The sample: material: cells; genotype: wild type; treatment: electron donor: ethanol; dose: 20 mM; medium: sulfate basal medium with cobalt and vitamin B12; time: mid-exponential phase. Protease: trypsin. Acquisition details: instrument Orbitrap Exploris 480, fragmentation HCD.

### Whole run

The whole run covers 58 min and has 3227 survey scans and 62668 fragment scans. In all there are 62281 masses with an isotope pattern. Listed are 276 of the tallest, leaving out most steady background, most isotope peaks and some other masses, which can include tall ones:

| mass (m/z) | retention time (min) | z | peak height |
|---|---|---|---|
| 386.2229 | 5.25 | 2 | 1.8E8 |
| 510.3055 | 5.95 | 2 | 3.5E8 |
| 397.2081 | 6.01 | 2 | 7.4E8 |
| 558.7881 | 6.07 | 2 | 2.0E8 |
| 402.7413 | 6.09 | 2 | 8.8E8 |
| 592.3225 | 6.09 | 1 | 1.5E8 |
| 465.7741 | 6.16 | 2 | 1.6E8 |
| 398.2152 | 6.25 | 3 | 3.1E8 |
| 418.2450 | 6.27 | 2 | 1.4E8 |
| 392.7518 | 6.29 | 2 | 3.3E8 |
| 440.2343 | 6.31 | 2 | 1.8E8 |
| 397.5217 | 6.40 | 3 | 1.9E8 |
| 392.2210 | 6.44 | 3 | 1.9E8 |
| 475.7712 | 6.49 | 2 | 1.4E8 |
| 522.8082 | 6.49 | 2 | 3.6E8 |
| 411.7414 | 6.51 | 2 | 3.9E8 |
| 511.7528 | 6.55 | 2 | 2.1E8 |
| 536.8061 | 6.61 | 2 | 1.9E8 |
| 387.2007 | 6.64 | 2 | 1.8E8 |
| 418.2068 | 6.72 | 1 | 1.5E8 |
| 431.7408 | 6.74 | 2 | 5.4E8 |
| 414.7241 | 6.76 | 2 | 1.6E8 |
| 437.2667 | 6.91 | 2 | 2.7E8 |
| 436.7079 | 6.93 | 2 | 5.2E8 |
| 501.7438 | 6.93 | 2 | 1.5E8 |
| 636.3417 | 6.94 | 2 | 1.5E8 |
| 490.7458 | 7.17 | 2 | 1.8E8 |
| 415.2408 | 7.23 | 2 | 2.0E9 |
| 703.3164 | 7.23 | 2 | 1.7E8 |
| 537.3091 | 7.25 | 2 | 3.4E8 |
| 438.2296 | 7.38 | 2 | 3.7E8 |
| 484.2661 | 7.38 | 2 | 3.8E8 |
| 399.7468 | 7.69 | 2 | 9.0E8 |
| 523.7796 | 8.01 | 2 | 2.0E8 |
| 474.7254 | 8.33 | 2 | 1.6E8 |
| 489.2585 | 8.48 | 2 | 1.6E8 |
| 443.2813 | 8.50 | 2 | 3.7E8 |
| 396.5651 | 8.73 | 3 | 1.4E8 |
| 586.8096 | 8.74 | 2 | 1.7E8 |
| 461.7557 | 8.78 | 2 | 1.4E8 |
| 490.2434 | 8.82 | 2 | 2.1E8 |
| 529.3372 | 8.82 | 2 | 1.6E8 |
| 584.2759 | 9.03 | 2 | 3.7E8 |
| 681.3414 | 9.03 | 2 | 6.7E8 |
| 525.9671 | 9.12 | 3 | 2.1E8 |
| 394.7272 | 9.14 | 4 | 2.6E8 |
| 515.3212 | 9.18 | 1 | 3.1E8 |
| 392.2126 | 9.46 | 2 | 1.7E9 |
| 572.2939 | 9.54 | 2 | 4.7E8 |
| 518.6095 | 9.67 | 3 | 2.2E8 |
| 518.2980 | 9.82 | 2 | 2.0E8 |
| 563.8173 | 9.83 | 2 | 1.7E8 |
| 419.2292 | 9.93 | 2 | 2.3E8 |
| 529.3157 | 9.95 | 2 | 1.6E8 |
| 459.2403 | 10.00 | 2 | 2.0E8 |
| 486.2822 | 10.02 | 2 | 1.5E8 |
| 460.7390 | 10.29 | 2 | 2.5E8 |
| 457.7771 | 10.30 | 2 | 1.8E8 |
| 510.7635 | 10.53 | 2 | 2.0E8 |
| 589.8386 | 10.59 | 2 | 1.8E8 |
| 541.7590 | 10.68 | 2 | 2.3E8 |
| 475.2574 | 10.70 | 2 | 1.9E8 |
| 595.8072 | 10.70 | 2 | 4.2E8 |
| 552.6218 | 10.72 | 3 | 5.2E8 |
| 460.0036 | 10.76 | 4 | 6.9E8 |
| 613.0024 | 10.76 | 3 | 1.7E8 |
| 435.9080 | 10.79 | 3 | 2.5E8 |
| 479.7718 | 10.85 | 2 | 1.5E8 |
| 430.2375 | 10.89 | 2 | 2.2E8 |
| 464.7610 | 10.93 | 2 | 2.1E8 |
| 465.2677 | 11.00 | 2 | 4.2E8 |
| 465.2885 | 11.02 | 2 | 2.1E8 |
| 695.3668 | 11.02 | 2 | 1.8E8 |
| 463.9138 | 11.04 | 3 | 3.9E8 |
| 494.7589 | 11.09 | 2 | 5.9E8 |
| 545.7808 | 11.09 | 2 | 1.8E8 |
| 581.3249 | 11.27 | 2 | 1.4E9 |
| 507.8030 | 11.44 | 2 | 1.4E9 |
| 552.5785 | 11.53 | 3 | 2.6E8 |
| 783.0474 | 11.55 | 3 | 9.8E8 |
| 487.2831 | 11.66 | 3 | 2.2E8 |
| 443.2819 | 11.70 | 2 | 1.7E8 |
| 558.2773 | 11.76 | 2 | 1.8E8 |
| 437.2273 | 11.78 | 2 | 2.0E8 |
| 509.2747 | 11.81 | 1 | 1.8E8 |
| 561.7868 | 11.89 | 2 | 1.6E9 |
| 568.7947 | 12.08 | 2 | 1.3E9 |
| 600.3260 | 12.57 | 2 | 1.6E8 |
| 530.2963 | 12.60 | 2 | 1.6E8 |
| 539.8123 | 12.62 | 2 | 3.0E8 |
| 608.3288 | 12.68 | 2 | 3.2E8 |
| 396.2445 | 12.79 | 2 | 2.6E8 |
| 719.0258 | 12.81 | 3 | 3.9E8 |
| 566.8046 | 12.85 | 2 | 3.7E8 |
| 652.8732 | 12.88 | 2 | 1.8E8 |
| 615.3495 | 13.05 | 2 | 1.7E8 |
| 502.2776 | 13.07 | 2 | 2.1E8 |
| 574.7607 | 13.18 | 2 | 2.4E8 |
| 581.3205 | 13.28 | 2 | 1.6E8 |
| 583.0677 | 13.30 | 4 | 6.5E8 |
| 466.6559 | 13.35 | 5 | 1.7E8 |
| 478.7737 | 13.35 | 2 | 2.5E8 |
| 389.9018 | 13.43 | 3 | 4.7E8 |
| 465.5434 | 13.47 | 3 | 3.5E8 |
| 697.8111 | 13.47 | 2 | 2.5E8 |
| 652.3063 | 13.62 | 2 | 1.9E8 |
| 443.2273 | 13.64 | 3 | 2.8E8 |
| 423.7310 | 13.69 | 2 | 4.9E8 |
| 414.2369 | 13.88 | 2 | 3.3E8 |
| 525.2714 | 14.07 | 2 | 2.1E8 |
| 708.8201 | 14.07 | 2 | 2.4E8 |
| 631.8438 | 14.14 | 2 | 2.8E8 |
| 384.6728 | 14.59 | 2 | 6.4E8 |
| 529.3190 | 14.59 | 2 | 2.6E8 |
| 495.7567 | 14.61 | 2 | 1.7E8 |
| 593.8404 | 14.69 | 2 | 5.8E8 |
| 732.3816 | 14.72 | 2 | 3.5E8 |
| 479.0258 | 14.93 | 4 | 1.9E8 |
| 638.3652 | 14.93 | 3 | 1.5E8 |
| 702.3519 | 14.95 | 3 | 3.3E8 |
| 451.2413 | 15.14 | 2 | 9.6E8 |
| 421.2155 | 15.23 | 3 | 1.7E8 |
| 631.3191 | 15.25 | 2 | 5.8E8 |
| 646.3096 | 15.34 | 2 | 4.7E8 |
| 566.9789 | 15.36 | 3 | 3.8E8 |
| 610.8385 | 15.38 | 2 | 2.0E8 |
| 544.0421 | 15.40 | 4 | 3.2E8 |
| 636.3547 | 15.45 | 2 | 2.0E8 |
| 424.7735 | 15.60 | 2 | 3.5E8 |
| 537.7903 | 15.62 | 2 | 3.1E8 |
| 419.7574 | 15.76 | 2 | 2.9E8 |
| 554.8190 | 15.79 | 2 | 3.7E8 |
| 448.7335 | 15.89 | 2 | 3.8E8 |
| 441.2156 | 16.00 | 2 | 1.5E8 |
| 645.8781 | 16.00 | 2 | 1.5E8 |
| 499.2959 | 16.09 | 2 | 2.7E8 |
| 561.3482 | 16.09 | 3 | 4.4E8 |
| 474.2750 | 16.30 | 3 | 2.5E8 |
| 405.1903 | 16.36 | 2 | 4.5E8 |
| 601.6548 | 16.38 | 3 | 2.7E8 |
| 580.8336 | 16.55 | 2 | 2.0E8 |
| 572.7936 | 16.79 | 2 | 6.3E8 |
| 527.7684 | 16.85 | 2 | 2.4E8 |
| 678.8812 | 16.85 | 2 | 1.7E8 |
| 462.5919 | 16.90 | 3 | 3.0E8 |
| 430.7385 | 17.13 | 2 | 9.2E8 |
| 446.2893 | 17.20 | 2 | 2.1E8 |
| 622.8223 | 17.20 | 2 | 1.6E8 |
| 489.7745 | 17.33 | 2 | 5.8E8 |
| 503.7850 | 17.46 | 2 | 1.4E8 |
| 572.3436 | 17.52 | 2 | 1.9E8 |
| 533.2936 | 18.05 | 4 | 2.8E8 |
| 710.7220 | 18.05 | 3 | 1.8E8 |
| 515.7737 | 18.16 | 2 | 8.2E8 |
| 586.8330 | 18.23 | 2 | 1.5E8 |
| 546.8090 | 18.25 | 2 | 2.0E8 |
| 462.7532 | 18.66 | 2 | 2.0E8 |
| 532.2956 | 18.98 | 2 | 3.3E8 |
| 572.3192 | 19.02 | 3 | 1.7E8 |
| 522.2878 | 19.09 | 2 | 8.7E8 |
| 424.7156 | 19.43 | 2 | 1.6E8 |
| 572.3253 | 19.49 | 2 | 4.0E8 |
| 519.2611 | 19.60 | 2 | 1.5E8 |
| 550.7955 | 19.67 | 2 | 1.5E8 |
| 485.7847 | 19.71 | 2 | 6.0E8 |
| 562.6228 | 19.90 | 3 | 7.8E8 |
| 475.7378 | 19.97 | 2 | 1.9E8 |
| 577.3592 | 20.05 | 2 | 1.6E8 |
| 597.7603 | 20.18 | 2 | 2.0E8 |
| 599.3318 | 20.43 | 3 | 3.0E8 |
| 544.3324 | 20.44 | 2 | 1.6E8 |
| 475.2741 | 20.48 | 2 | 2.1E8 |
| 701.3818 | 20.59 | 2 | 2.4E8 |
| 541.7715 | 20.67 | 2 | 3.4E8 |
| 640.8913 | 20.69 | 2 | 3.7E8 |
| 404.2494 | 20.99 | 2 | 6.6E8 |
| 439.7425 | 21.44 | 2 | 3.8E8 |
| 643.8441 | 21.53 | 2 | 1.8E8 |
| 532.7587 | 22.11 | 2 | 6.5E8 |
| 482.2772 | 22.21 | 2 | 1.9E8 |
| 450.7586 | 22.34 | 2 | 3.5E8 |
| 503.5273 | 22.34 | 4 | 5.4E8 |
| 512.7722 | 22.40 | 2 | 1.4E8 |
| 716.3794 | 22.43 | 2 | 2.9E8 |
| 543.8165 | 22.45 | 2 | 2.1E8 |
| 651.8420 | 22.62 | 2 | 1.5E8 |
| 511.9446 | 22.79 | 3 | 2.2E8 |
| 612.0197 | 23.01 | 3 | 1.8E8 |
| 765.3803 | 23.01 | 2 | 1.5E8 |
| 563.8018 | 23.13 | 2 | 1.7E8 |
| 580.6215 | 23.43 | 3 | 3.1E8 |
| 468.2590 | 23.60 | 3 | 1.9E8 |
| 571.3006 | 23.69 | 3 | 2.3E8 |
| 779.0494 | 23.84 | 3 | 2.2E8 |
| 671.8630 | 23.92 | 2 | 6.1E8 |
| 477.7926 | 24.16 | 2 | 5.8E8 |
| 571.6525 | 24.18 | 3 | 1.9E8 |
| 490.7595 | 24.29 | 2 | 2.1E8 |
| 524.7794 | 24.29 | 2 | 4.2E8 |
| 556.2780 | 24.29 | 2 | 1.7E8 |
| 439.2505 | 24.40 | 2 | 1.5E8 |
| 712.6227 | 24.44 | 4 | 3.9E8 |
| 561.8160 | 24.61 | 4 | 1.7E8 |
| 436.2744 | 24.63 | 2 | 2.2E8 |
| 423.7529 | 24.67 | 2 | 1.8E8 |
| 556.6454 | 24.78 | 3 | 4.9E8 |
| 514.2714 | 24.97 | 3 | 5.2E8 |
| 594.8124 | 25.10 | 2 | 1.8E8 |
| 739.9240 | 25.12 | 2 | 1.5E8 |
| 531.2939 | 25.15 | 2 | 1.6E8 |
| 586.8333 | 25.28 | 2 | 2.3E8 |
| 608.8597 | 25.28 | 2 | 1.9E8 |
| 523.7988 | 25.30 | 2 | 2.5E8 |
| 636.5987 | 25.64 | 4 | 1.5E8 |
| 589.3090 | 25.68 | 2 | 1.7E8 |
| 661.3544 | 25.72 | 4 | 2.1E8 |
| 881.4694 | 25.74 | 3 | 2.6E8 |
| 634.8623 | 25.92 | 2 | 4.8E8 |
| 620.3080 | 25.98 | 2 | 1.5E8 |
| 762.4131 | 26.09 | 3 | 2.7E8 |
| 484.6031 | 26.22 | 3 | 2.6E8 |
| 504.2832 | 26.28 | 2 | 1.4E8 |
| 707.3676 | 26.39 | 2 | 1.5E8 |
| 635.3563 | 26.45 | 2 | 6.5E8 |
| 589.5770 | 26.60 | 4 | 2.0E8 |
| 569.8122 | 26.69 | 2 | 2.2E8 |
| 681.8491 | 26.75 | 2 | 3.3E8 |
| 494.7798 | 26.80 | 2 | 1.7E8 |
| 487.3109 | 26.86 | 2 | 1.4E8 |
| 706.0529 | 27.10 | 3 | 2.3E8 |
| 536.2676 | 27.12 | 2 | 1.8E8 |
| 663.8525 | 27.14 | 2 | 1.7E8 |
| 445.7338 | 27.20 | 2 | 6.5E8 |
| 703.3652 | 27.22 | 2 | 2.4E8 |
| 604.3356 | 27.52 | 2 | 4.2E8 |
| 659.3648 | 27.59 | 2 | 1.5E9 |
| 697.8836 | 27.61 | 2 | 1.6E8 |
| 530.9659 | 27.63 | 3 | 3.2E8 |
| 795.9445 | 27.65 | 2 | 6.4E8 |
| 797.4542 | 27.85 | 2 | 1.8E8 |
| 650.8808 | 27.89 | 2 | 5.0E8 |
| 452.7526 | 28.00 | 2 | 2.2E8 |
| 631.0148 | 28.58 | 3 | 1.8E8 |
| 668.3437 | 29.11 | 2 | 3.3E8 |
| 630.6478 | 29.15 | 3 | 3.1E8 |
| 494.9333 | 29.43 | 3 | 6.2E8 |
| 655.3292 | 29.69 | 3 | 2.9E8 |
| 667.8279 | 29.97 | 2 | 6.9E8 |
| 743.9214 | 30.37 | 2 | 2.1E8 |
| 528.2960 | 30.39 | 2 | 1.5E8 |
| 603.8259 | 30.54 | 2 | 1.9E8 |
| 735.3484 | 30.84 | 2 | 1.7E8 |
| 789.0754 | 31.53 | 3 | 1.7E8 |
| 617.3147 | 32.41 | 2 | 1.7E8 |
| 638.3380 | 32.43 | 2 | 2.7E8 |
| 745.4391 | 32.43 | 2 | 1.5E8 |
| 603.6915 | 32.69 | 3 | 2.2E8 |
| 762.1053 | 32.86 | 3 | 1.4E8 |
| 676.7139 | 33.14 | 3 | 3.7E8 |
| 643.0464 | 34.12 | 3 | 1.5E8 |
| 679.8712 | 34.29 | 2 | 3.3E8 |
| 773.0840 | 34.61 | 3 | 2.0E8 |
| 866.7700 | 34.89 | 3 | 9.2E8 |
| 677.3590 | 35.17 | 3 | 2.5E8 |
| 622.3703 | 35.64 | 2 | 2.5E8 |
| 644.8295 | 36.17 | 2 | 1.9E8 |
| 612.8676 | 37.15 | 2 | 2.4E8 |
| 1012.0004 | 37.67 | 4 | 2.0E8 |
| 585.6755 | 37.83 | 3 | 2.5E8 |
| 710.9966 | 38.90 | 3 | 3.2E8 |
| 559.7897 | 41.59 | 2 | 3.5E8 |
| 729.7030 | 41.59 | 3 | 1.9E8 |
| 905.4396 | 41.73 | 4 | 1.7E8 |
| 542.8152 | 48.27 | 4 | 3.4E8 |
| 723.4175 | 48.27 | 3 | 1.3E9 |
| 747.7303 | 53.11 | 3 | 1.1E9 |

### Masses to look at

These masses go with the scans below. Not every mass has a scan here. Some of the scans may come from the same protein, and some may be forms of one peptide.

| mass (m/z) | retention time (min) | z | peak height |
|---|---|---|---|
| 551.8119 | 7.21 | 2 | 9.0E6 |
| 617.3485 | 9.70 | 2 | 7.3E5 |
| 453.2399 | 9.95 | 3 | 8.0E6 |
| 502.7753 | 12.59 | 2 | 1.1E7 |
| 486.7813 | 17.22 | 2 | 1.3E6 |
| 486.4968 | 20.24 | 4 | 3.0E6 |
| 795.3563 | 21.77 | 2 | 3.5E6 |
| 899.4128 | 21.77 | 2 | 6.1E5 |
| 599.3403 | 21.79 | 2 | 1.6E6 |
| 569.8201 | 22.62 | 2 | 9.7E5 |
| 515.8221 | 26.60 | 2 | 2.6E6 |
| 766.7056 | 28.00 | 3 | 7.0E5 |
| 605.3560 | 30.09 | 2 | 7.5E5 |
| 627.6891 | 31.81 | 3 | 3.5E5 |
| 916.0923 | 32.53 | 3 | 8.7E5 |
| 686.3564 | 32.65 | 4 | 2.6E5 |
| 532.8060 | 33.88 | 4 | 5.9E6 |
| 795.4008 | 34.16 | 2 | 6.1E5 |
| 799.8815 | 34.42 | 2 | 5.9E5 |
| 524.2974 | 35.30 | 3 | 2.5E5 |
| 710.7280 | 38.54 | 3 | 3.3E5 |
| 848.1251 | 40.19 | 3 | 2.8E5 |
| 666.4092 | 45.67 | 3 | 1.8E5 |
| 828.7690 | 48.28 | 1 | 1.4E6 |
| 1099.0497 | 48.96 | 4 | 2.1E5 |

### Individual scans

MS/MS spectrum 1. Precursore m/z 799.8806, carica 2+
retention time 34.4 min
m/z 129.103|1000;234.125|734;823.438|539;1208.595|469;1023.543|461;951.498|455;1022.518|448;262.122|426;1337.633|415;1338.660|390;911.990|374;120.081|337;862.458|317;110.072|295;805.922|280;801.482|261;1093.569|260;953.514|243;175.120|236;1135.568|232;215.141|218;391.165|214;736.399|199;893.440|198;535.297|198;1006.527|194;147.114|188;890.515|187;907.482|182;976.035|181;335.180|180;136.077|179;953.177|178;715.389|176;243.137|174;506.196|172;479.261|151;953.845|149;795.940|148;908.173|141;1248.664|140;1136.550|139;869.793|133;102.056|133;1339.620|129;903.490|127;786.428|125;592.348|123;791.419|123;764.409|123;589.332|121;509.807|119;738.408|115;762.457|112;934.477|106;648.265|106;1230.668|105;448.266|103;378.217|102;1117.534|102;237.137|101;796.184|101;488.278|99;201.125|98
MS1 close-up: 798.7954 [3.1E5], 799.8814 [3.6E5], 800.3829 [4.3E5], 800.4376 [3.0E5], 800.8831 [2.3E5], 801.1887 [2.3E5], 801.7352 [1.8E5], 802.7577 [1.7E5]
Peptide: NFEDAAQSFTELAR
Confidence in the match: high, 99%
Runners-up: none
From: Cell entry protein (C3Y92_05460, A0A4P6HNJ0, Solidesulfovibrio carbinolicus)
Matched peaks: 102.056 imm. E, 120.081 imm. F, 175.120 y1+, 234.125 a2+, 262.122 b2+, 391.165 b3+, 488.278 y4+, 506.196 b4+, 589.332 y5+, 648.265 b6+, 736.399 y6+, 823.438 y7+, 934.477 y8-NH3+, 951.498 y8+, 1022.518 y9+, 1093.569 y10+, 1208.595 y11+, 1337.633 y12+

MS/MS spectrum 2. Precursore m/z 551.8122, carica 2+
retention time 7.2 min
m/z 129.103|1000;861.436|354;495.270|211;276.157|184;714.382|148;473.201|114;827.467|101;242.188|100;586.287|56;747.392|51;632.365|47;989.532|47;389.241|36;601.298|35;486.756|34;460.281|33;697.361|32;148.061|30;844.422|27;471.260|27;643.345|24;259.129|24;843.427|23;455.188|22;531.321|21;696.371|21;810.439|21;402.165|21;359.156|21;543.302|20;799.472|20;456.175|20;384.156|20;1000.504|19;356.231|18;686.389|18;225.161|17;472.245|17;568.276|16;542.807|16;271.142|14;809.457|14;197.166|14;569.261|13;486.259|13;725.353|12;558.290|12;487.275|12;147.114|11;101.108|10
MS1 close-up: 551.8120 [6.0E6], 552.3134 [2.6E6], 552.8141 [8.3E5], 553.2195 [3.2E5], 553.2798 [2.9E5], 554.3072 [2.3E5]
Peptide: IKNDTAAIKE
Confidence in the match: high, 99%
Runners-up: none
From: AlgX/AlgJ SGNH hydrolase-like domain-containing protein (C3Y92_10845, A0A4V0YQW2, Solidesulfovibrio carbinolicus)
Matched peaks: 101.108 imm. K, 148.061 y1+, 225.161 b2-NH3+, 242.188 b2+, 259.129 y2-NH3+, 276.157 y2+, 356.231 b3+, 359.156 internal DTAA, 389.241 y3+, 402.165 internal NDTA, 460.281 y4+, 471.260 b4+, 486.756 y9-NH3++, 495.270 y9++, 531.321 y5+, 542.807 p-H2O++, 543.302 p-NH3++, 632.365 y6+, 643.345 b6+, 686.389 a7+, 696.371 b7-H2O+, 697.361 b7-NH3+, 714.382 b7+, 747.392 y7+, 799.472 a8+, 809.457 b8-H2O+, 810.439 b8-NH3+, 827.467 b8+, 843.427 y8-H2O+, 861.436 y8+, 989.532 y9+

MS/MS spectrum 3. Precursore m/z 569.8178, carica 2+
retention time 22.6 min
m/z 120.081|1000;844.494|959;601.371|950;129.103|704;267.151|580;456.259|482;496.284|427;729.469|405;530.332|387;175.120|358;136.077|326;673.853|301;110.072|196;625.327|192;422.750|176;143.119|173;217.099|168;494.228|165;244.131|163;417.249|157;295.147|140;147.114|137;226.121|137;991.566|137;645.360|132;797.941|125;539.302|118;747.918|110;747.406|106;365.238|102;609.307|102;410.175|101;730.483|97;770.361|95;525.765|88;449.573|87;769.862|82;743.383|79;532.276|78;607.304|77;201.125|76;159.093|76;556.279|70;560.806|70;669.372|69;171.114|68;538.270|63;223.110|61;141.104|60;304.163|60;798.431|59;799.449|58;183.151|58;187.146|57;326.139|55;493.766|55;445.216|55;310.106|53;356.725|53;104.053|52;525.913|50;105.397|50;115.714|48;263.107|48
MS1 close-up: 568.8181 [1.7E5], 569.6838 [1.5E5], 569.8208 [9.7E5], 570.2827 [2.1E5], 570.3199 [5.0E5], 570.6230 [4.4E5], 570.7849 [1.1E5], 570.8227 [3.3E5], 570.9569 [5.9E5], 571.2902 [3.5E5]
Peptide: FFDKALIER
Confidence in the match: high, 99%
Runners-up: none
From: AlgX/AlgJ SGNH hydrolase-like domain-containing protein (C3Y92_10845, A0A4V0YQW2, Solidesulfovibrio carbinolicus)
Matched peaks: 120.081 imm. F, 175.120 y1+, 244.131 internal DK, 267.151 a2+, 295.147 b2+, 304.163 y2+, 356.725 y6-NH3++, 365.238 y6++, 410.175 b3+, 417.249 y3+, 422.750 y7++, 496.284 y8++, 530.332 y4+, 538.270 b4+, 601.371 y5+, 609.307 b5+, 729.469 y6+, 844.494 y7+, 991.566 y8+

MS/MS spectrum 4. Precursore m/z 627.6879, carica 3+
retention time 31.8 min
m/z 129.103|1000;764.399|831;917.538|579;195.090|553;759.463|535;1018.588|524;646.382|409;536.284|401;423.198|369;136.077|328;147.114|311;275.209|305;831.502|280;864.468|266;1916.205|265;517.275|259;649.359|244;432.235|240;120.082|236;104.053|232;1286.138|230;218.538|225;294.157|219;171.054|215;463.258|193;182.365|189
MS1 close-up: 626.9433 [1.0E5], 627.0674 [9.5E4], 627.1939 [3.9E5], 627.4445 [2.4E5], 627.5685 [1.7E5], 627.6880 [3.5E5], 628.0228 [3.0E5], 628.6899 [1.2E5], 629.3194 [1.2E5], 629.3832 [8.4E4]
Peptide: GHVEIIDVTSALLEEKK
Confidence in the match: high, 99%
Runners-up: none
From: AlgX/AlgJ SGNH hydrolase-like domain-containing protein (C3Y92_10845, A0A4V0YQW2, Solidesulfovibrio carbinolicus)
Matched peaks: 129.103 y1-H2O+, 147.114 y1+, 195.090 b2+, 275.209 y2+, 294.157 b3+, 423.198 b4+, 432.235 b8++, 517.275 b10-H2O++, 536.284 b5+, 646.382 y5+, 649.359 b6+, 759.463 y6+, 764.399 b7+, 917.538 y8+, 1018.588 y9+

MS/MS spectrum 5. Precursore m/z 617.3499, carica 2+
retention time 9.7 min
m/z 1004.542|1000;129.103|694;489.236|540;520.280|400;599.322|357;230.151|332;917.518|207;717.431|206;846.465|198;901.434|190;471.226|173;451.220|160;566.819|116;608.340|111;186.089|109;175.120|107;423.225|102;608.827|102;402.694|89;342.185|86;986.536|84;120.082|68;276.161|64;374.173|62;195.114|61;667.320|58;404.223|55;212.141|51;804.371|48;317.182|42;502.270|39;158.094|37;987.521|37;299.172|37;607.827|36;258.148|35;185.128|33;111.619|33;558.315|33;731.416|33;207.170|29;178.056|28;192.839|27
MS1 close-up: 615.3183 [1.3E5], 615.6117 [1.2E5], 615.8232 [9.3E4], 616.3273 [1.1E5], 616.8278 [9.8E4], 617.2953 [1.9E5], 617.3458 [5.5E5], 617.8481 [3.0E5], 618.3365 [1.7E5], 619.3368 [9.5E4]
Peptide: TKSAETLVQTR
Confidence in the match: high, 99%
Runners-up: none
From: Cell entry protein (C3Y92_05460, A0A4P6HNJ0, Solidesulfovibrio carbinolicus)
Matched peaks: 158.094 y1-NH3+, 175.120 y1+, 212.141 b2-H2O+, 230.151 b2+, 299.172 b3-H2O+, 317.182 b3+, 404.223 y3+, 558.315 y10-NH3++, 566.819 y10++, 608.340 p-H2O++, 608.827 p-NH3++, 717.431 y6+, 846.465 y7+, 917.518 y8+, 986.536 y9-H2O+, 987.521 y9-NH3+, 1004.542 y9+

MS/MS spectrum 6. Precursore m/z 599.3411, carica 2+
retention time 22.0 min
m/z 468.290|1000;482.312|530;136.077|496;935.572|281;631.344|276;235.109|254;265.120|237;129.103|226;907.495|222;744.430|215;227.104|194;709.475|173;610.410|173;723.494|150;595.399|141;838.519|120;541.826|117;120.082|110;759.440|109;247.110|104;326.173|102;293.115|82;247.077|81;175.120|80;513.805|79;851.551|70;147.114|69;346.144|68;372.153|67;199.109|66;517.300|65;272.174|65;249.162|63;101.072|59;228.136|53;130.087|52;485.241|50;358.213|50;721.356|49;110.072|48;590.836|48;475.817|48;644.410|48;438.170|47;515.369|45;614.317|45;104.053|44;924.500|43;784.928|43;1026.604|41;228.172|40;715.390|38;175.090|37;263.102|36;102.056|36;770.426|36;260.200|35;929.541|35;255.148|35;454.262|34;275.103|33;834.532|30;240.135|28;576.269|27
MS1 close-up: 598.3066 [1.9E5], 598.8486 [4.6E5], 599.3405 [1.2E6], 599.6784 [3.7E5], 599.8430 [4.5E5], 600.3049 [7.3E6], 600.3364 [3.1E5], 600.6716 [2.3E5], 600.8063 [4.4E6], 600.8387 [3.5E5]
Peptide: DFPEVKPLPR
Confidence in the match: high, 99%
Runners-up: none
From: AlgX/AlgJ SGNH hydrolase-like domain-containing protein (C3Y92_10845, A0A4V0YQW2, Solidesulfovibrio carbinolicus)
Matched peaks: 102.056 imm. E, 120.082 imm. F, 175.120 y1+, 199.109 internal PE-CO, 227.104 internal PE, 228.172 internal VK, 235.109 a2+, 255.148 y2-NH3+, 263.102 b2+, 272.174 y2+, 326.173 internal PEV, 468.290 y8++, 482.312 y4+, 541.826 y9++, 610.410 y5+, 709.475 y6+, 838.519 y7+, 935.572 y8+
Another precursor seems to contribute: EYYLNEQIK (2+), giving 147.114 y1+, 260.200 y2+, 293.115 b2+, 517.300 y4+, 631.344 y5+, 744.430 y6+, 907.495 y7+

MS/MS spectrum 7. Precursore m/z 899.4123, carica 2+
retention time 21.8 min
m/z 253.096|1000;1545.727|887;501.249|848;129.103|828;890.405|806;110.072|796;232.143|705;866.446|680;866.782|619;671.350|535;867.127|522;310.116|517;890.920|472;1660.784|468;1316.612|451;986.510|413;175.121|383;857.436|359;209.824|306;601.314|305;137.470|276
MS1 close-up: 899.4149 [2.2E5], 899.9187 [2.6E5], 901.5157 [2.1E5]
Peptide: HDGATSGWESVAVGPDGR
Confidence in the match: fairly high, 90%
Runners-up: none
From: Methyltransferase type 11 (C3Y92_16485, A0A4V0YR67, Solidesulfovibrio carbinolicus)
Matched peaks: 110.072 imm. H, 175.121 y1+, 232.143 y2+, 253.096 b2+, 310.116 b3+, 501.249 y5+, 671.350 y7+, 857.436 y9+, 890.405 p-H2O++, 890.920 p-NH3++, 986.510 y10+, 1316.612 y13+, 1545.727 y16+, 1660.784 y17+

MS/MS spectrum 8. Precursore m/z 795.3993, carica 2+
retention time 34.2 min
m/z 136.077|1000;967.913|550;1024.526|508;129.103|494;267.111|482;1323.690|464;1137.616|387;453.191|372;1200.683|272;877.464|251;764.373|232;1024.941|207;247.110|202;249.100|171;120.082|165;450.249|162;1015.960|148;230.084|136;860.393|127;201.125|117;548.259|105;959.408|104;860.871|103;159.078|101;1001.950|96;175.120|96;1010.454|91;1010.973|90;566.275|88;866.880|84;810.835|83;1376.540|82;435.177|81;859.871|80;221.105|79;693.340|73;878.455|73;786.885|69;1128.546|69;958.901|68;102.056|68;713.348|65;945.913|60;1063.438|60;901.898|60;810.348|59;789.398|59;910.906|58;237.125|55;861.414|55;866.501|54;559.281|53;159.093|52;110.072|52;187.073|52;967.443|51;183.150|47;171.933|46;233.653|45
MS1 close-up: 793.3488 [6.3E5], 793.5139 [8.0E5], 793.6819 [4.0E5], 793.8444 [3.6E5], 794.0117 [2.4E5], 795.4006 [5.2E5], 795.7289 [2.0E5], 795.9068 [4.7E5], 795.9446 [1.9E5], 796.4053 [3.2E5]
Peptide: EHWLFLAQDGAFR
Confidence in the match: high, 99%
Runners-up: none
From: AlgX/AlgJ SGNH hydrolase-like domain-containing protein (C3Y92_10845, A0A4V0YQW2, Solidesulfovibrio carbinolicus)
Matched peaks: 102.056 a1+, 110.072 imm. H, 120.082 imm. F, 159.093 imm. W, 175.120 y1+, 249.100 b2-H2O+, 267.111 b2+, 435.177 b3-H2O+, 450.249 y4+, 453.191 b3+, 548.259 b4-H2O+, 566.275 b4+, 693.340 y6+, 713.348 b5+, 764.373 y7+, 786.885 p-NH3++, 877.464 y8+, 1024.526 y9+, 1137.616 y10+, 1323.690 y11+

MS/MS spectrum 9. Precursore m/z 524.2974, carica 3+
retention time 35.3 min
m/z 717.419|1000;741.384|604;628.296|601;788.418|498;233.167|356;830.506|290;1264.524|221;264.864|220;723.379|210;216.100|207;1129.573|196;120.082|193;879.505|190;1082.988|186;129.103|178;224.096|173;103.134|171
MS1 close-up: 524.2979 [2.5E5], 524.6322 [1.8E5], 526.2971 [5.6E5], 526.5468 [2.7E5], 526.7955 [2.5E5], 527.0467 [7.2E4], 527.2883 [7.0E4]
Peptide: KETPGDLLSQLIEK
Confidence in the match: low, 60%
Runners-up: anything else [low, 40%]
From: Cell entry protein (C3Y92_05460, A0A4P6HNJ0, Solidesulfovibrio carbinolicus), if the peptide is right
Matched peaks: 129.103 y1-H2O+, 216.100 internal SQ, 628.296 b6+, 717.419 y6+, 723.379 b7-H2O+, 741.384 b7+, 830.506 y7+

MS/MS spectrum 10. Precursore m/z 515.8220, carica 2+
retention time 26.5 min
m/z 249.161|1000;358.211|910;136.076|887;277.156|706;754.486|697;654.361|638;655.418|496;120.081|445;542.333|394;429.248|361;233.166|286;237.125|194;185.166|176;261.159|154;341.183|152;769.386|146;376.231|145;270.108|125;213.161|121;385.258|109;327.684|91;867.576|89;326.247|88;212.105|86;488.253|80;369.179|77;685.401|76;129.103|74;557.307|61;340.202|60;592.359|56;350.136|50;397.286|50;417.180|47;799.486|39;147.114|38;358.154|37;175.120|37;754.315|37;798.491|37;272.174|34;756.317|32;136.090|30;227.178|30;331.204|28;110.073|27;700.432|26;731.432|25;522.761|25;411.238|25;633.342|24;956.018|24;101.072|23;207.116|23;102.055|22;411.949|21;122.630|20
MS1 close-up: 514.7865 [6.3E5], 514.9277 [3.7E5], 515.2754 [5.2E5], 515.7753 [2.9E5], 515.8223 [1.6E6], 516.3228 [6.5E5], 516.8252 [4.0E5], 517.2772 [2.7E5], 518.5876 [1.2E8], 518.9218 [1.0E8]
Peptide: YLVILAPNK
Confidence in the match: high, 99%
Runners-up: none
From: AlgX/AlgJ SGNH hydrolase-like domain-containing protein (C3Y92_10845, A0A4V0YQW2, Solidesulfovibrio carbinolicus)
Matched peaks: 129.103 y1-H2O+, 136.076 imm. Y, 147.114 y1+, 185.166 internal LV-CO, 212.105 internal PN, 213.161 internal LV, 227.178 internal IL, 249.161 a2+, 261.159 y2+, 277.156 b2+, 326.247 internal LVI, 340.202 y3-H2O+, 341.183 y3-NH3+, 358.211 y3+, 397.286 internal VILA, 411.238 y4-H2O+, 429.248 y4+, 542.333 y5+, 655.418 y6+, 754.486 y7+, 867.576 y8+

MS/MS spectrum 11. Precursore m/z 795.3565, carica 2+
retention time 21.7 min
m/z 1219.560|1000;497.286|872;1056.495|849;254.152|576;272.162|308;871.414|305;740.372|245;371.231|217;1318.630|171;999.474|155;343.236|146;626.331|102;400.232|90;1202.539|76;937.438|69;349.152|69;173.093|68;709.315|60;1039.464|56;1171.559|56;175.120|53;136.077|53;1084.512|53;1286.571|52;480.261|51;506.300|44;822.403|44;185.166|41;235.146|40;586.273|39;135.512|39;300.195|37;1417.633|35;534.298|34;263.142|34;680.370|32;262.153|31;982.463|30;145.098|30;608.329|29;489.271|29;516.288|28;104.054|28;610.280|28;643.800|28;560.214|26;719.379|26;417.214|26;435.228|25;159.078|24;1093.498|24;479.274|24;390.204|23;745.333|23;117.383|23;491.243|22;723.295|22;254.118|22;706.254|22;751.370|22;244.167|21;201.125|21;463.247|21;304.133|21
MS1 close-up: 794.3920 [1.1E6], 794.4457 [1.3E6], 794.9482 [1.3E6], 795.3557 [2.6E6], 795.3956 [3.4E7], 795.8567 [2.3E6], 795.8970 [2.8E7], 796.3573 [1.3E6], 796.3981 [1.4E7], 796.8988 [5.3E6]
Peptide: TAMDSFDATMKESR
Confidence in the match: fairly high, 90%
Runners-up: none
From: Cell entry protein (C3Y92_05460, A0A4P6HNJ0, Solidesulfovibrio carbinolicus)
Matched peaks: 104.054 imm. M, 145.098 a2+, 173.093 b2+, 175.120 y1+, 262.153 y2+, 304.133 b3+, 586.273 y10++, 643.800 y11++, 709.315 y12++, 751.370 y6+, 822.403 y7+, 937.438 y8+, 1084.512 y9+, 1171.559 y10+, 1286.571 y11+, 1417.633 y12+
Another precursor seems to contribute: ASLVYGQMNEPPGAR (2+), giving 159.078 b2+, 272.162 b3+, 371.231 b4+, 400.232 y4+, 497.286 y5+, 534.298 b5+, 626.331 y6+, 719.379 b7+, 740.372 y7+, 871.414 y8+, 999.474 y9+, 1056.495 y10+, 1093.498 b10+, 1219.560 y11+, 1318.630 y12+

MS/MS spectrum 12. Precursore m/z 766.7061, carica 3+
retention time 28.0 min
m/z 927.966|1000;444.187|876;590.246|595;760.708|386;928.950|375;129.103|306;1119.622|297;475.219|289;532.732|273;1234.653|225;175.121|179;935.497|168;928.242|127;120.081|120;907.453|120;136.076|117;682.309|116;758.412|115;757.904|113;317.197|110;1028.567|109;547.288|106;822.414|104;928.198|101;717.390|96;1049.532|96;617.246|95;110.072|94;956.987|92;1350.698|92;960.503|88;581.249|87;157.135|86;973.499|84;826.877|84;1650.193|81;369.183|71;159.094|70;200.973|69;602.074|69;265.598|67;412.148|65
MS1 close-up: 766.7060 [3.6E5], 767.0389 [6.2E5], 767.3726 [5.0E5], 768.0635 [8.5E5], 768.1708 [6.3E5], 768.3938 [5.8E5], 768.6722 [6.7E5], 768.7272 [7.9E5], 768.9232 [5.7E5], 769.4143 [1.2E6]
Peptide: GRDDHRPDDDALFAAVTEAAR
Confidence in the match: high, 99%
Runners-up: none
From: Methyltransferase type 11 (C3Y92_16485, A0A4V0YR67, Solidesulfovibrio carbinolicus)
Matched peaks: 110.072 imm. H, 120.081 imm. F, 175.121 y1+, 317.197 y3+, 369.183 b6++, 444.187 b4+, 475.219 b8++, 532.732 b9++, 547.288 y5+, 581.249 b5+, 590.246 b10++, 617.246 b11-NH3++, 682.309 b12++, 717.390 y7+, 760.708 p-H2O+++, 826.877 b15++, 927.966 y17++, 935.497 y9+, 1119.622 y11+, 1234.653 y12+

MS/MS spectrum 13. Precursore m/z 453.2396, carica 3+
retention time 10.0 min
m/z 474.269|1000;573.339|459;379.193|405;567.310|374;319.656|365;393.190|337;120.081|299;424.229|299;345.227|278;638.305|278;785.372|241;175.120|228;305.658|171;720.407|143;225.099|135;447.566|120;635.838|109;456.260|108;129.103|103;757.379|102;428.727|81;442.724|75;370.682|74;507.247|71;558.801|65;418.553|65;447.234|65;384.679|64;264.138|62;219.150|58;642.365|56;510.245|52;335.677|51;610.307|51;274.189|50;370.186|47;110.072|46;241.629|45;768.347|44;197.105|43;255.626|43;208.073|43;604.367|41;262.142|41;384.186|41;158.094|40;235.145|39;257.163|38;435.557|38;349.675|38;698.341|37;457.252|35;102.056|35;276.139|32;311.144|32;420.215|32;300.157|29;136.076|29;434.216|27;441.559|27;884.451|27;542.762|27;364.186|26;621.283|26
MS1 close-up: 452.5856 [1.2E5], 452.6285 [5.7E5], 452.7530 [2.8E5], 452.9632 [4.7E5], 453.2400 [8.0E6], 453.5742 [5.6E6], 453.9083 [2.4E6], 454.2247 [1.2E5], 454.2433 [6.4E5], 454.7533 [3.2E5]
Peptide: SHREQFVEAVR
Confidence in the match: high, 99%
Runners-up: none
From: AlgX/AlgJ SGNH hydrolase-like domain-containing protein (C3Y92_10845, A0A4V0YQW2, Solidesulfovibrio carbinolicus)
Matched peaks: 102.056 imm. E, 110.072 imm. H, 120.081 imm. F, 158.094 y1-NH3+, 175.120 y1+, 197.105 a2+, 225.099 b2+, 255.626 b4++, 257.163 y2-NH3+, 274.189 y2+, 300.157 internal VEA, 311.144 b5-NH3++, 319.656 b5++, 345.227 y3+, 384.186 b6-H2O++, 384.679 b6-NH3++, 393.190 b6++, 424.229 y10+++, 434.216 b7-NH3++, 442.724 b7++, 447.234 p-H2O+++, 447.566 p-NH3+++, 456.260 y4-H2O+, 474.269 y4+, 507.247 b8++, 510.245 b4+, 542.762 b9++, 558.801 y9-NH3++, 567.310 y9++, 573.339 y5+, 610.307 a5+, 621.283 b5-NH3+, 635.838 y10++, 638.305 b5+, 720.407 y6+, 757.379 a6+, 768.347 b6-NH3+, 785.372 b6+

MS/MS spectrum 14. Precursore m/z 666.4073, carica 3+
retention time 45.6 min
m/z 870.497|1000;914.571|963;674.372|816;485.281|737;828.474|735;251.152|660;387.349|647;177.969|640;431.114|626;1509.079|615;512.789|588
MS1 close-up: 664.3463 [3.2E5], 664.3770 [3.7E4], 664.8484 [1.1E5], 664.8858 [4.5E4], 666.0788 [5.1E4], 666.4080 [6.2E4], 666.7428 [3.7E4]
Peptide: LHFYIPVVIEILGNKIK as its M+1 isotope
Confidence in the match: fairly high, 90%
Runners-up: none
From: Cell entry protein (C3Y92_05460, A0A4P6HNJ0, Solidesulfovibrio carbinolicus)
Matched peaks: 251.152 b2+, 485.281 b8++, 674.372 b5+, 870.497 b7+, 914.571 y8+

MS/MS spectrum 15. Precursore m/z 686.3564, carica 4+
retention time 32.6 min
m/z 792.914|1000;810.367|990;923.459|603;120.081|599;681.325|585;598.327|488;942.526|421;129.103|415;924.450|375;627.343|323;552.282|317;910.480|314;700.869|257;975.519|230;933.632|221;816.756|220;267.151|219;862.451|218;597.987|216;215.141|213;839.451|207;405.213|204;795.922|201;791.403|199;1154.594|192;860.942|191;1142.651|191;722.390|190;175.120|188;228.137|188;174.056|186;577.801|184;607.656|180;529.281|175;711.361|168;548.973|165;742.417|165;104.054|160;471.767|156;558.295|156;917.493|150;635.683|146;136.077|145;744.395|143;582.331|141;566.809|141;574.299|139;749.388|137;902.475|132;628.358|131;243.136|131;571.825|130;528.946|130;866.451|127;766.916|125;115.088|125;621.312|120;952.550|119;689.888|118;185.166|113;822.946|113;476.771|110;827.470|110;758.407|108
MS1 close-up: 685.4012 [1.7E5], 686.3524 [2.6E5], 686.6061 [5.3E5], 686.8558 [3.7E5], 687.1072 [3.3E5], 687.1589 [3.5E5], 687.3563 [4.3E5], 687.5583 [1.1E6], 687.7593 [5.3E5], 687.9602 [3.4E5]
Peptide: FFDKALIEREKPDMVIEEFTER
Confidence in the match: fairly high, 90%
Runners-up: none
From: AlgX/AlgJ SGNH hydrolase-like domain-containing protein (C3Y92_10845, A0A4V0YQW2, Solidesulfovibrio carbinolicus)
Matched peaks: 104.054 imm. M, 120.081 imm. F, 175.120 y1+, 267.151 a2+, 405.213 y3+, 552.282 y4+, 574.299 b14+++, 681.325 y5+, 722.390 b6+, 810.367 y6+, 816.756 y20+++, 860.942 b14++, 910.480 b15++, 923.459 y7+

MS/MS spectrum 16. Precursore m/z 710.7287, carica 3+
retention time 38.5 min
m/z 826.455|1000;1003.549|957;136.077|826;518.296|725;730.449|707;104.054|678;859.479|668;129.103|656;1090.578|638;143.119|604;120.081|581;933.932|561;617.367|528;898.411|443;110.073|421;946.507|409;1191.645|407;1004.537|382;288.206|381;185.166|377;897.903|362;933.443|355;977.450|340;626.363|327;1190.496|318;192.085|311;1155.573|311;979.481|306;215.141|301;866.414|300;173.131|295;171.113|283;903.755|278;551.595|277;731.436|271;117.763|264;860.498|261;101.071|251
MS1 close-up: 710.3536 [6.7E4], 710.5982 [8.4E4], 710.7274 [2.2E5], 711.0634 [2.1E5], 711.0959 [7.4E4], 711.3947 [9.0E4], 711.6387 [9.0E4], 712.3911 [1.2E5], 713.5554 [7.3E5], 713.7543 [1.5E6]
Peptide: MPAKIDAVLTSGSELVTELR
Confidence in the match: high, 99%
Runners-up: none
From: Cell entry protein (C3Y92_05460, A0A4P6HNJ0, Solidesulfovibrio carbinolicus)
Matched peaks: 104.054 imm. M, 143.119 internal AV-CO, 171.113 internal AV, 215.141 internal LT, 288.206 y2+, 518.296 y4+, 617.367 y5+, 730.449 y6+, 826.455 b8+, 859.479 y7+, 1003.549 y9+, 1090.578 y10+, 1191.645 y11+

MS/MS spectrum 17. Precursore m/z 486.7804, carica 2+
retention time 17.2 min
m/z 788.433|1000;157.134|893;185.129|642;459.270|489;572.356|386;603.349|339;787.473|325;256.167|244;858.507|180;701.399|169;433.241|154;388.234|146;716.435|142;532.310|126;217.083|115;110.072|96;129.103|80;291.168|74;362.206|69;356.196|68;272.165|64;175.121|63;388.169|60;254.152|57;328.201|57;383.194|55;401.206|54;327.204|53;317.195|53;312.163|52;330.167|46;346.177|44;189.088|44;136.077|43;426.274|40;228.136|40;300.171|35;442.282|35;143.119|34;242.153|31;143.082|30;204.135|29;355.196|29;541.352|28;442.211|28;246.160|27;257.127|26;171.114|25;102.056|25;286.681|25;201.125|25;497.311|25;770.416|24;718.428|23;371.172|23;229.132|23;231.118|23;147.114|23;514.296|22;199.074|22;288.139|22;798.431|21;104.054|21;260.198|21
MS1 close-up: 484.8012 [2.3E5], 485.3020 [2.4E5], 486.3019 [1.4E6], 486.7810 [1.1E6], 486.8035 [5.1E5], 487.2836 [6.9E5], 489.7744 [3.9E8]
Peptide: ALSEIAAAAR
Confidence in the match: high, 99%
Runners-up: none
From: Cell entry protein (C3Y92_05460, A0A4P6HNJ0, Solidesulfovibrio carbinolicus)
Matched peaks: 102.056 imm. E, 143.082 internal AA, 157.134 a2+, 175.121 y1+, 185.129 b2+, 189.088 internal SE-CO, 199.074 internal SE-H2O, 201.125 internal LS, 217.083 internal SE, 229.132 y2-NH3+, 246.160 y2+, 254.152 b3-H2O+, 272.165 b3+, 286.681 y6++, 300.171 y3-NH3+, 317.195 y3+, 327.204 internal IAAA, 330.167 internal LSE, 383.194 b4-H2O+, 388.234 y4+, 401.206 b4+, 459.270 y5+, 514.296 b5+, 572.356 y6+, 701.399 y7+, 770.416 y8-H2O+, 788.433 y8+
Another precursor seems to contribute: IAALAVAASGK (2+), giving 147.114 y1+, 204.135 y2+, 256.167 b3+, 291.168 y3+, 362.206 y4+, 433.241 y5+, 532.310 y6+, 603.349 y7+, 716.435 y8+, 787.473 y9+, 858.507 y10+

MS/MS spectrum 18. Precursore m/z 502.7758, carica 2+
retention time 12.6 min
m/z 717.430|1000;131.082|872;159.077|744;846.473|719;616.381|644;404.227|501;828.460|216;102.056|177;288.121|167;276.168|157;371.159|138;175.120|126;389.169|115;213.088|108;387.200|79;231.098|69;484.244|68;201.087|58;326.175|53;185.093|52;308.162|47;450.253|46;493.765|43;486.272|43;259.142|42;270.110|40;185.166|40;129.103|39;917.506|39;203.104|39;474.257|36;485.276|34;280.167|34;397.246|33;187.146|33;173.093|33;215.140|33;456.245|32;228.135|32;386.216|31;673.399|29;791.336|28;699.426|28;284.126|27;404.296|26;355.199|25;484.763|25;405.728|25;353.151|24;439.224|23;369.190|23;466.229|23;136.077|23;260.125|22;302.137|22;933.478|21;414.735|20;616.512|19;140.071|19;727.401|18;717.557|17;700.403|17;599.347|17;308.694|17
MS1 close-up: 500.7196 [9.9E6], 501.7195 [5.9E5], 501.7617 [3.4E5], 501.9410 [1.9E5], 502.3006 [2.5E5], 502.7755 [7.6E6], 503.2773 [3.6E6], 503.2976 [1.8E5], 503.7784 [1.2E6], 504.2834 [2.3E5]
Relative to scan 5, the neutral mass is about 229.15 Da lighter. The peaks in common include scan 5's y1+, y3+, y6+, y7+ and y8+.
Peptide: SAETLVQTR
Confidence in the match: high, 99%
Runners-up: none
From: Cell entry protein (C3Y92_05460, A0A4P6HNJ0, Solidesulfovibrio carbinolicus)
Matched peaks: 102.056 imm. E, 131.082 a2+, 159.077 b2+, 173.093 internal AE-CO, 175.120 y1+, 187.146 internal TL-CO, 201.087 internal AE, 203.104 internal ET-CO, 213.088 internal ET-H2O, 215.140 internal TL, 228.135 internal VQ, 231.098 internal ET, 259.142 y2-NH3+, 260.125 a3+, 270.110 b3-H2O+, 276.168 y2+, 284.126 internal AET-H2O, 288.121 b3+, 302.137 internal AET, 308.694 y5++, 371.159 b4-H2O+, 386.216 y3-H2O+, 387.200 y3-NH3+, 389.169 b4+, 404.227 y3+, 414.735 y7-H2O++, 450.253 y8-H2O++, 484.244 b5-H2O+, 486.272 y4-NH3+, 493.765 p-H2O++, 616.381 y5+, 699.426 y6-H2O+, 700.403 y6-NH3+, 717.430 y6+, 828.460 y7-H2O+, 846.473 y7+, 917.506 y8+

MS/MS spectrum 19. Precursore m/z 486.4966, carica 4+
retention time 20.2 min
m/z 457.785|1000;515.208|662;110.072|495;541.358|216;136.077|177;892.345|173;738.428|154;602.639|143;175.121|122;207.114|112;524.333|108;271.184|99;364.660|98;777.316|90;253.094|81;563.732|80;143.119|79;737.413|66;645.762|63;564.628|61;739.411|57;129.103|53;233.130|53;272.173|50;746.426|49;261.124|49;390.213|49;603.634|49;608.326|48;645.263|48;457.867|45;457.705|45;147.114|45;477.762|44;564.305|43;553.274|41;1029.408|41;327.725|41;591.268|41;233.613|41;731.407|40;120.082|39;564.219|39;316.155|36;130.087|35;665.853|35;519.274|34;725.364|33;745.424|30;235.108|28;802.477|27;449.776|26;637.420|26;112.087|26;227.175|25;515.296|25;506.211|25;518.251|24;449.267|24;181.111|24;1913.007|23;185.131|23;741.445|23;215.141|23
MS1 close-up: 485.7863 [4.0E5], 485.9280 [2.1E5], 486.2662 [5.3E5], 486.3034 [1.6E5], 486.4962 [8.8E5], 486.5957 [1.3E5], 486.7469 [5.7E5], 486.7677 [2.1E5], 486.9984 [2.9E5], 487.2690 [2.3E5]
Peptide: HDGRFDGEDPYLPLRR
Confidence in the match: high, 99%
Runners-up: none
From: Methyltransferase type 11 (C3Y92_16485, A0A4V0YR67, Solidesulfovibrio carbinolicus)
Matched peaks: 110.072 imm. H, 112.087 imm. R-NH3, 120.082 imm. F, 136.077 imm. Y, 175.121 y1+, 233.130 internal PY-CO, 233.613 b4++, 253.094 b2+, 261.124 internal PY, 271.184 y4++, 327.725 y5++, 364.660 b6++, 449.267 y7-NH3++, 457.785 y7++, 515.208 b9++, 515.296 y8++, 524.333 y4-NH3+, 541.358 y4+, 563.732 b10++, 602.639 y15+++, 608.326 y10++, 637.420 y5-NH3+, 645.263 b11++, 645.762 b11++ M+1, 665.853 y11++, 1029.408 b9+

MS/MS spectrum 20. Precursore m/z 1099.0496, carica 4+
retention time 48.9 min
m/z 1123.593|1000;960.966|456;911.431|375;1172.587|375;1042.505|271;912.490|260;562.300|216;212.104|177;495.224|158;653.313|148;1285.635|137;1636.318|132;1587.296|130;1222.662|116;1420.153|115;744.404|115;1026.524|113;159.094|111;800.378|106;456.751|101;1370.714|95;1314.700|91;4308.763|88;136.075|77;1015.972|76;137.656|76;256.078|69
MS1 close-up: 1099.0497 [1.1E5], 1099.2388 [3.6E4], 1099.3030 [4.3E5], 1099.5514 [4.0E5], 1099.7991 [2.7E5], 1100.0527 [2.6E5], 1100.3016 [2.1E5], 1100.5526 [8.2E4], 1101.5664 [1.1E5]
Peptide: PFEPDRWTHIAVDDAAVYLFPQGPDWFVPNPAGQAAIER
Confidence in the match: low, 60%
Runners-up: anything else [low, 40%]
From: Methyltransferase type 11 (C3Y92_16485, A0A4V0YR67, Solidesulfovibrio carbinolicus), if the peptide is right
Matched peaks: 136.075 imm. Y, 159.094 imm. W, 212.104 internal PN, 456.751 y9++, 495.224 internal PQGPD, 562.300 y11++, 744.404 y7+, 911.431 b16++, 912.490 y9+, 960.966 b17++, 1042.505 b18++, 1123.593 y11+, 1172.587 b20++, 1222.662 y12+

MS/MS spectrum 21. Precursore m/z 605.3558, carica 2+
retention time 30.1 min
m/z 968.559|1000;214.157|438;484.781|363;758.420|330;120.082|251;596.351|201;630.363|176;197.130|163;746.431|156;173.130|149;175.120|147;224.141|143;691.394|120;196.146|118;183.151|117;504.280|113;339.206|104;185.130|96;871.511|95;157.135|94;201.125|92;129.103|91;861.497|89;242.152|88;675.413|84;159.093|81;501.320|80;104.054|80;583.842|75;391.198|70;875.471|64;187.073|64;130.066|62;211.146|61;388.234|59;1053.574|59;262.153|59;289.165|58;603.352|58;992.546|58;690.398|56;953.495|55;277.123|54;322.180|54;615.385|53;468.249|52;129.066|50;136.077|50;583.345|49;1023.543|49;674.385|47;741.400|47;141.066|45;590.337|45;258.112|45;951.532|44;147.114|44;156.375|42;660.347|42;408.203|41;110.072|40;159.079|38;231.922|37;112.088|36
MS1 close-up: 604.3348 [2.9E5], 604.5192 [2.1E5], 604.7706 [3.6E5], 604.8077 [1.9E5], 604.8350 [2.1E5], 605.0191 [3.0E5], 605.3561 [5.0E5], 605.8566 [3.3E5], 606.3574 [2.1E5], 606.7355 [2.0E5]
Peptide: QLPLQELVNR
Confidence in the match: high, 99%
Runners-up: none
From: Cell entry protein (C3Y92_05460, A0A4P6HNJ0, Solidesulfovibrio carbinolicus)
Matched peaks: 112.088 imm. R-NH3, 175.120 y1+, 183.151 internal LP-CO, 211.146 internal LP, 214.157 a2+, 224.141 b2-H2O+, 242.152 b2+, 258.112 internal QE, 289.165 y2+, 322.180 b3-NH3+, 339.206 b3+, 388.234 y3+, 468.249 internal PLQE, 484.781 y8++, 501.320 y4+, 596.351 p-H2O++, 630.363 y5+, 741.400 y6-NH3+, 758.420 y6+, 871.511 y7+, 951.532 y8-NH3+, 968.559 y8+

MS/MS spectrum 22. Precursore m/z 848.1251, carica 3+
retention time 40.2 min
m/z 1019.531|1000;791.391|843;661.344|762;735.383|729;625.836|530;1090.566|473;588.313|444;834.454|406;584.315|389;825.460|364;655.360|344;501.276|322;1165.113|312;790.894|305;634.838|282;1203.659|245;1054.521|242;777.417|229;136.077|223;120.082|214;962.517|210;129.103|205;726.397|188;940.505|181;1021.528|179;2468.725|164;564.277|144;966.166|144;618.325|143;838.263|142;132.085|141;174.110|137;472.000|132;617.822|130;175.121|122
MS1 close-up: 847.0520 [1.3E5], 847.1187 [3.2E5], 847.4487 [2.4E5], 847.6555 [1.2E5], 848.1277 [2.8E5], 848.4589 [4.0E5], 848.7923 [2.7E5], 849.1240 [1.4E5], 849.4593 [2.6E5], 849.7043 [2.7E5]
Peptide: RAEAAGVAVDNLTALAGQVFSPAGTR
Confidence in the match: high, 99%
Runners-up: none
From: Methyltransferase type 11 (C3Y92_16485, A0A4V0YR67, Solidesulfovibrio carbinolicus)
Matched peaks: 120.082 imm. F, 175.121 y1+, 501.276 y5+, 584.315 b12++, 588.313 y6+, 625.836 b13-H2O++, 634.838 b13++, 655.360 b7+, 661.344 b14-H2O++, 726.397 b8+, 735.383 y7+, 825.460 b9+, 834.454 y8+, 940.505 b10+, 962.517 y9+, 1019.531 y10+, 1021.528 b21++, 1054.521 b11+, 1090.566 y11+, 1203.659 y12+

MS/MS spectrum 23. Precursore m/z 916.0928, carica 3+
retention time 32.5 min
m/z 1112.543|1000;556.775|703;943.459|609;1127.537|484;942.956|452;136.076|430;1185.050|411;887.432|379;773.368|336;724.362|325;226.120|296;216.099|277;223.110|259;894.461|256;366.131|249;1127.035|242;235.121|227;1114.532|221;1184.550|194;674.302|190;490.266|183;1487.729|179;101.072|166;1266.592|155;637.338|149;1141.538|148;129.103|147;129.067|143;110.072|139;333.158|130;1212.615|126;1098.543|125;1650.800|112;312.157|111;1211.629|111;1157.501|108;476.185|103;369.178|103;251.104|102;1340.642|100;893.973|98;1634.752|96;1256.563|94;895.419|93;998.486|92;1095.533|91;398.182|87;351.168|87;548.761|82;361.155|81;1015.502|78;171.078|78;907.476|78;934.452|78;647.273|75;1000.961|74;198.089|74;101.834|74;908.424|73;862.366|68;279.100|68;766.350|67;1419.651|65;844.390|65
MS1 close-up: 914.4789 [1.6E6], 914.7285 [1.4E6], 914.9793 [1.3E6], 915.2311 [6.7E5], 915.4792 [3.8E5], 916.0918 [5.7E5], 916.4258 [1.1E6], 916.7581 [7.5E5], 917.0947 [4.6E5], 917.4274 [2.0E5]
Peptide: GASYDGPVDPHYFEVPQYSFTGNAK
Confidence in the match: high, 99%
Runners-up: none
From: AlgX/AlgJ SGNH hydrolase-like domain-containing protein (C3Y92_10845, A0A4V0YQW2, Solidesulfovibrio carbinolicus)
Matched peaks: 101.072 a2+, 110.072 imm. H, 129.067 b2+, 129.103 y1-H2O+, 136.076 imm. Y, 198.089 b3-H2O+, 216.099 b3+, 223.110 internal SY-CO, 226.120 internal PQ, 235.121 internal PH, 251.104 internal SY, 279.100 internal YD, 312.157 internal PVD, 361.155 b4-H2O+, 366.131 internal SYD, 369.178 internal DGPV, 398.182 internal PHY, 476.185 b5-H2O+, 490.266 y5+, 556.775 y10++, 637.338 y6+, 674.302 internal PHYFE, 724.362 y7+, 773.368 internal PHYFEV, 844.390 y22+++, 862.366 b9+, 887.432 y8+, 934.452 y16-NH3++, 942.956 y16++, 943.459 y16++ M+1, 1015.502 y9+, 1095.533 y10-NH3+, 1098.543 y19++, 1112.543 y10+, 1127.035 y20++, 1127.537 y20++ M+1, 1184.550 y21++, 1185.050 y21++ M+1, 1211.629 y11+, 1256.563 b23-NH3++, 1340.642 y12+, 1487.729 y13+, 1634.752 b15+, 1650.800 y14+

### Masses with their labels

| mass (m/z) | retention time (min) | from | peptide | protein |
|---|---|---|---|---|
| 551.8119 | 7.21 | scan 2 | IKNDTAAIKE | AlgX/AlgJ SGNH hydrolase-like domain-containing protein (A0A4V0YQW2) |
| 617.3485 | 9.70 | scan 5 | TKSAETLVQTR | Cell entry protein (A0A4P6HNJ0) |
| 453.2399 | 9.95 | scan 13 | SHREQFVEAVR | AlgX/AlgJ SGNH hydrolase-like domain-containing protein (A0A4V0YQW2) |
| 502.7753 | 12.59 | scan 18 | SAETLVQTR | Cell entry protein (A0A4P6HNJ0) |
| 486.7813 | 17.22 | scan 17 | ALSEIAAAAR | Cell entry protein (A0A4P6HNJ0) |
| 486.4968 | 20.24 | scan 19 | HDGRFDGEDPYLPLRR | Methyltransferase type 11 (A0A4V0YR67) |
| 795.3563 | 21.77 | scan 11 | TAMDSFDATMKESR | Cell entry protein (A0A4P6HNJ0) |
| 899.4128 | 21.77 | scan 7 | HDGATSGWESVAVGPDGR | Methyltransferase type 11 (A0A4V0YR67) |
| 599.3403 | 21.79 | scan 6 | DFPEVKPLPR | AlgX/AlgJ SGNH hydrolase-like domain-containing protein (A0A4V0YQW2) |
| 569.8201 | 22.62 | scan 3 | FFDKALIER | AlgX/AlgJ SGNH hydrolase-like domain-containing protein (A0A4V0YQW2) |
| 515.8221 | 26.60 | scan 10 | YLVILAPNK | AlgX/AlgJ SGNH hydrolase-like domain-containing protein (A0A4V0YQW2) |
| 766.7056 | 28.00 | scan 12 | GRDDHRPDDDALFAAVTEAAR | Methyltransferase type 11 (A0A4V0YR67) |
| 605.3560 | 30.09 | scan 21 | QLPLQELVNR | Cell entry protein (A0A4P6HNJ0) |
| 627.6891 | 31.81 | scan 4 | GHVEIIDVTSALLEEKK | AlgX/AlgJ SGNH hydrolase-like domain-containing protein (A0A4V0YQW2) |
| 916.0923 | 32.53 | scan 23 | GASYDGPVDPHYFEVPQYSFTGNAK | AlgX/AlgJ SGNH hydrolase-like domain-containing protein (A0A4V0YQW2) |
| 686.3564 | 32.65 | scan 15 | FFDKALIEREKPDMVIEEFTER | AlgX/AlgJ SGNH hydrolase-like domain-containing protein (A0A4V0YQW2) |
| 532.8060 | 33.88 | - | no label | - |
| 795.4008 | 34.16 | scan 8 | EHWLFLAQDGAFR | AlgX/AlgJ SGNH hydrolase-like domain-containing protein (A0A4V0YQW2) |
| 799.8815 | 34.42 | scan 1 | NFEDAAQSFTELAR | Cell entry protein (A0A4P6HNJ0) |
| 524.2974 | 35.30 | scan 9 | KETPGDLLSQLIEK (uncertain) | Cell entry protein (A0A4P6HNJ0), if the peptide is right |
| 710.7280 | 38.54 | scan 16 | MPAKIDAVLTSGSELVTELR | Cell entry protein (A0A4P6HNJ0) |
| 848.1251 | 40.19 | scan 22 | RAEAAGVAVDNLTALAGQVFSPAGTR | Methyltransferase type 11 (A0A4V0YR67) |
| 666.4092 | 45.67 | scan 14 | LHFYIPVVIEILGNKIK as its M+1 isotope | Cell entry protein (A0A4P6HNJ0) |
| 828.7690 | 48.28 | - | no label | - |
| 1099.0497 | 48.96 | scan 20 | PFEPDRWTHIAVDDAAVYLFPQGPDWFVPNPAGQAAIER (uncertain) | Methyltransferase type 11 (A0A4V0YR67), if the peptide is right |

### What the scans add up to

- Scans 1, 5, 11, 14, 16, 17, 18 and 21: 8 peptides of Cell entry protein (C3Y92_05460, A0A4P6HNJ0, Solidesulfovibrio carbinolicus). These scans cover residues 79-95, 102-112, 181-190, 210-229, 238-251, 266-279 and 302-311 of its 336 residues. Scan 9 may belong here too.
- Scans 2, 3, 4, 6, 8, 10, 13, 15 and 23: 9 peptides of AlgX/AlgJ SGNH hydrolase-like domain-containing protein (C3Y92_10845, A0A4V0YQW2, Solidesulfovibrio carbinolicus). These scans cover residues 107-119, 157-165, 184-194, 197-213, 244-253, 295-319, 360-381 and 393-402 of its 402 residues.
- Scans 7, 12, 19 and 22: 4 peptides of Methyltransferase type 11 (C3Y92_16485, A0A4V0YR67, Solidesulfovibrio carbinolicus). These scans cover residues 259-323 and 385-400 of its 794 residues. Scan 20 may belong here too.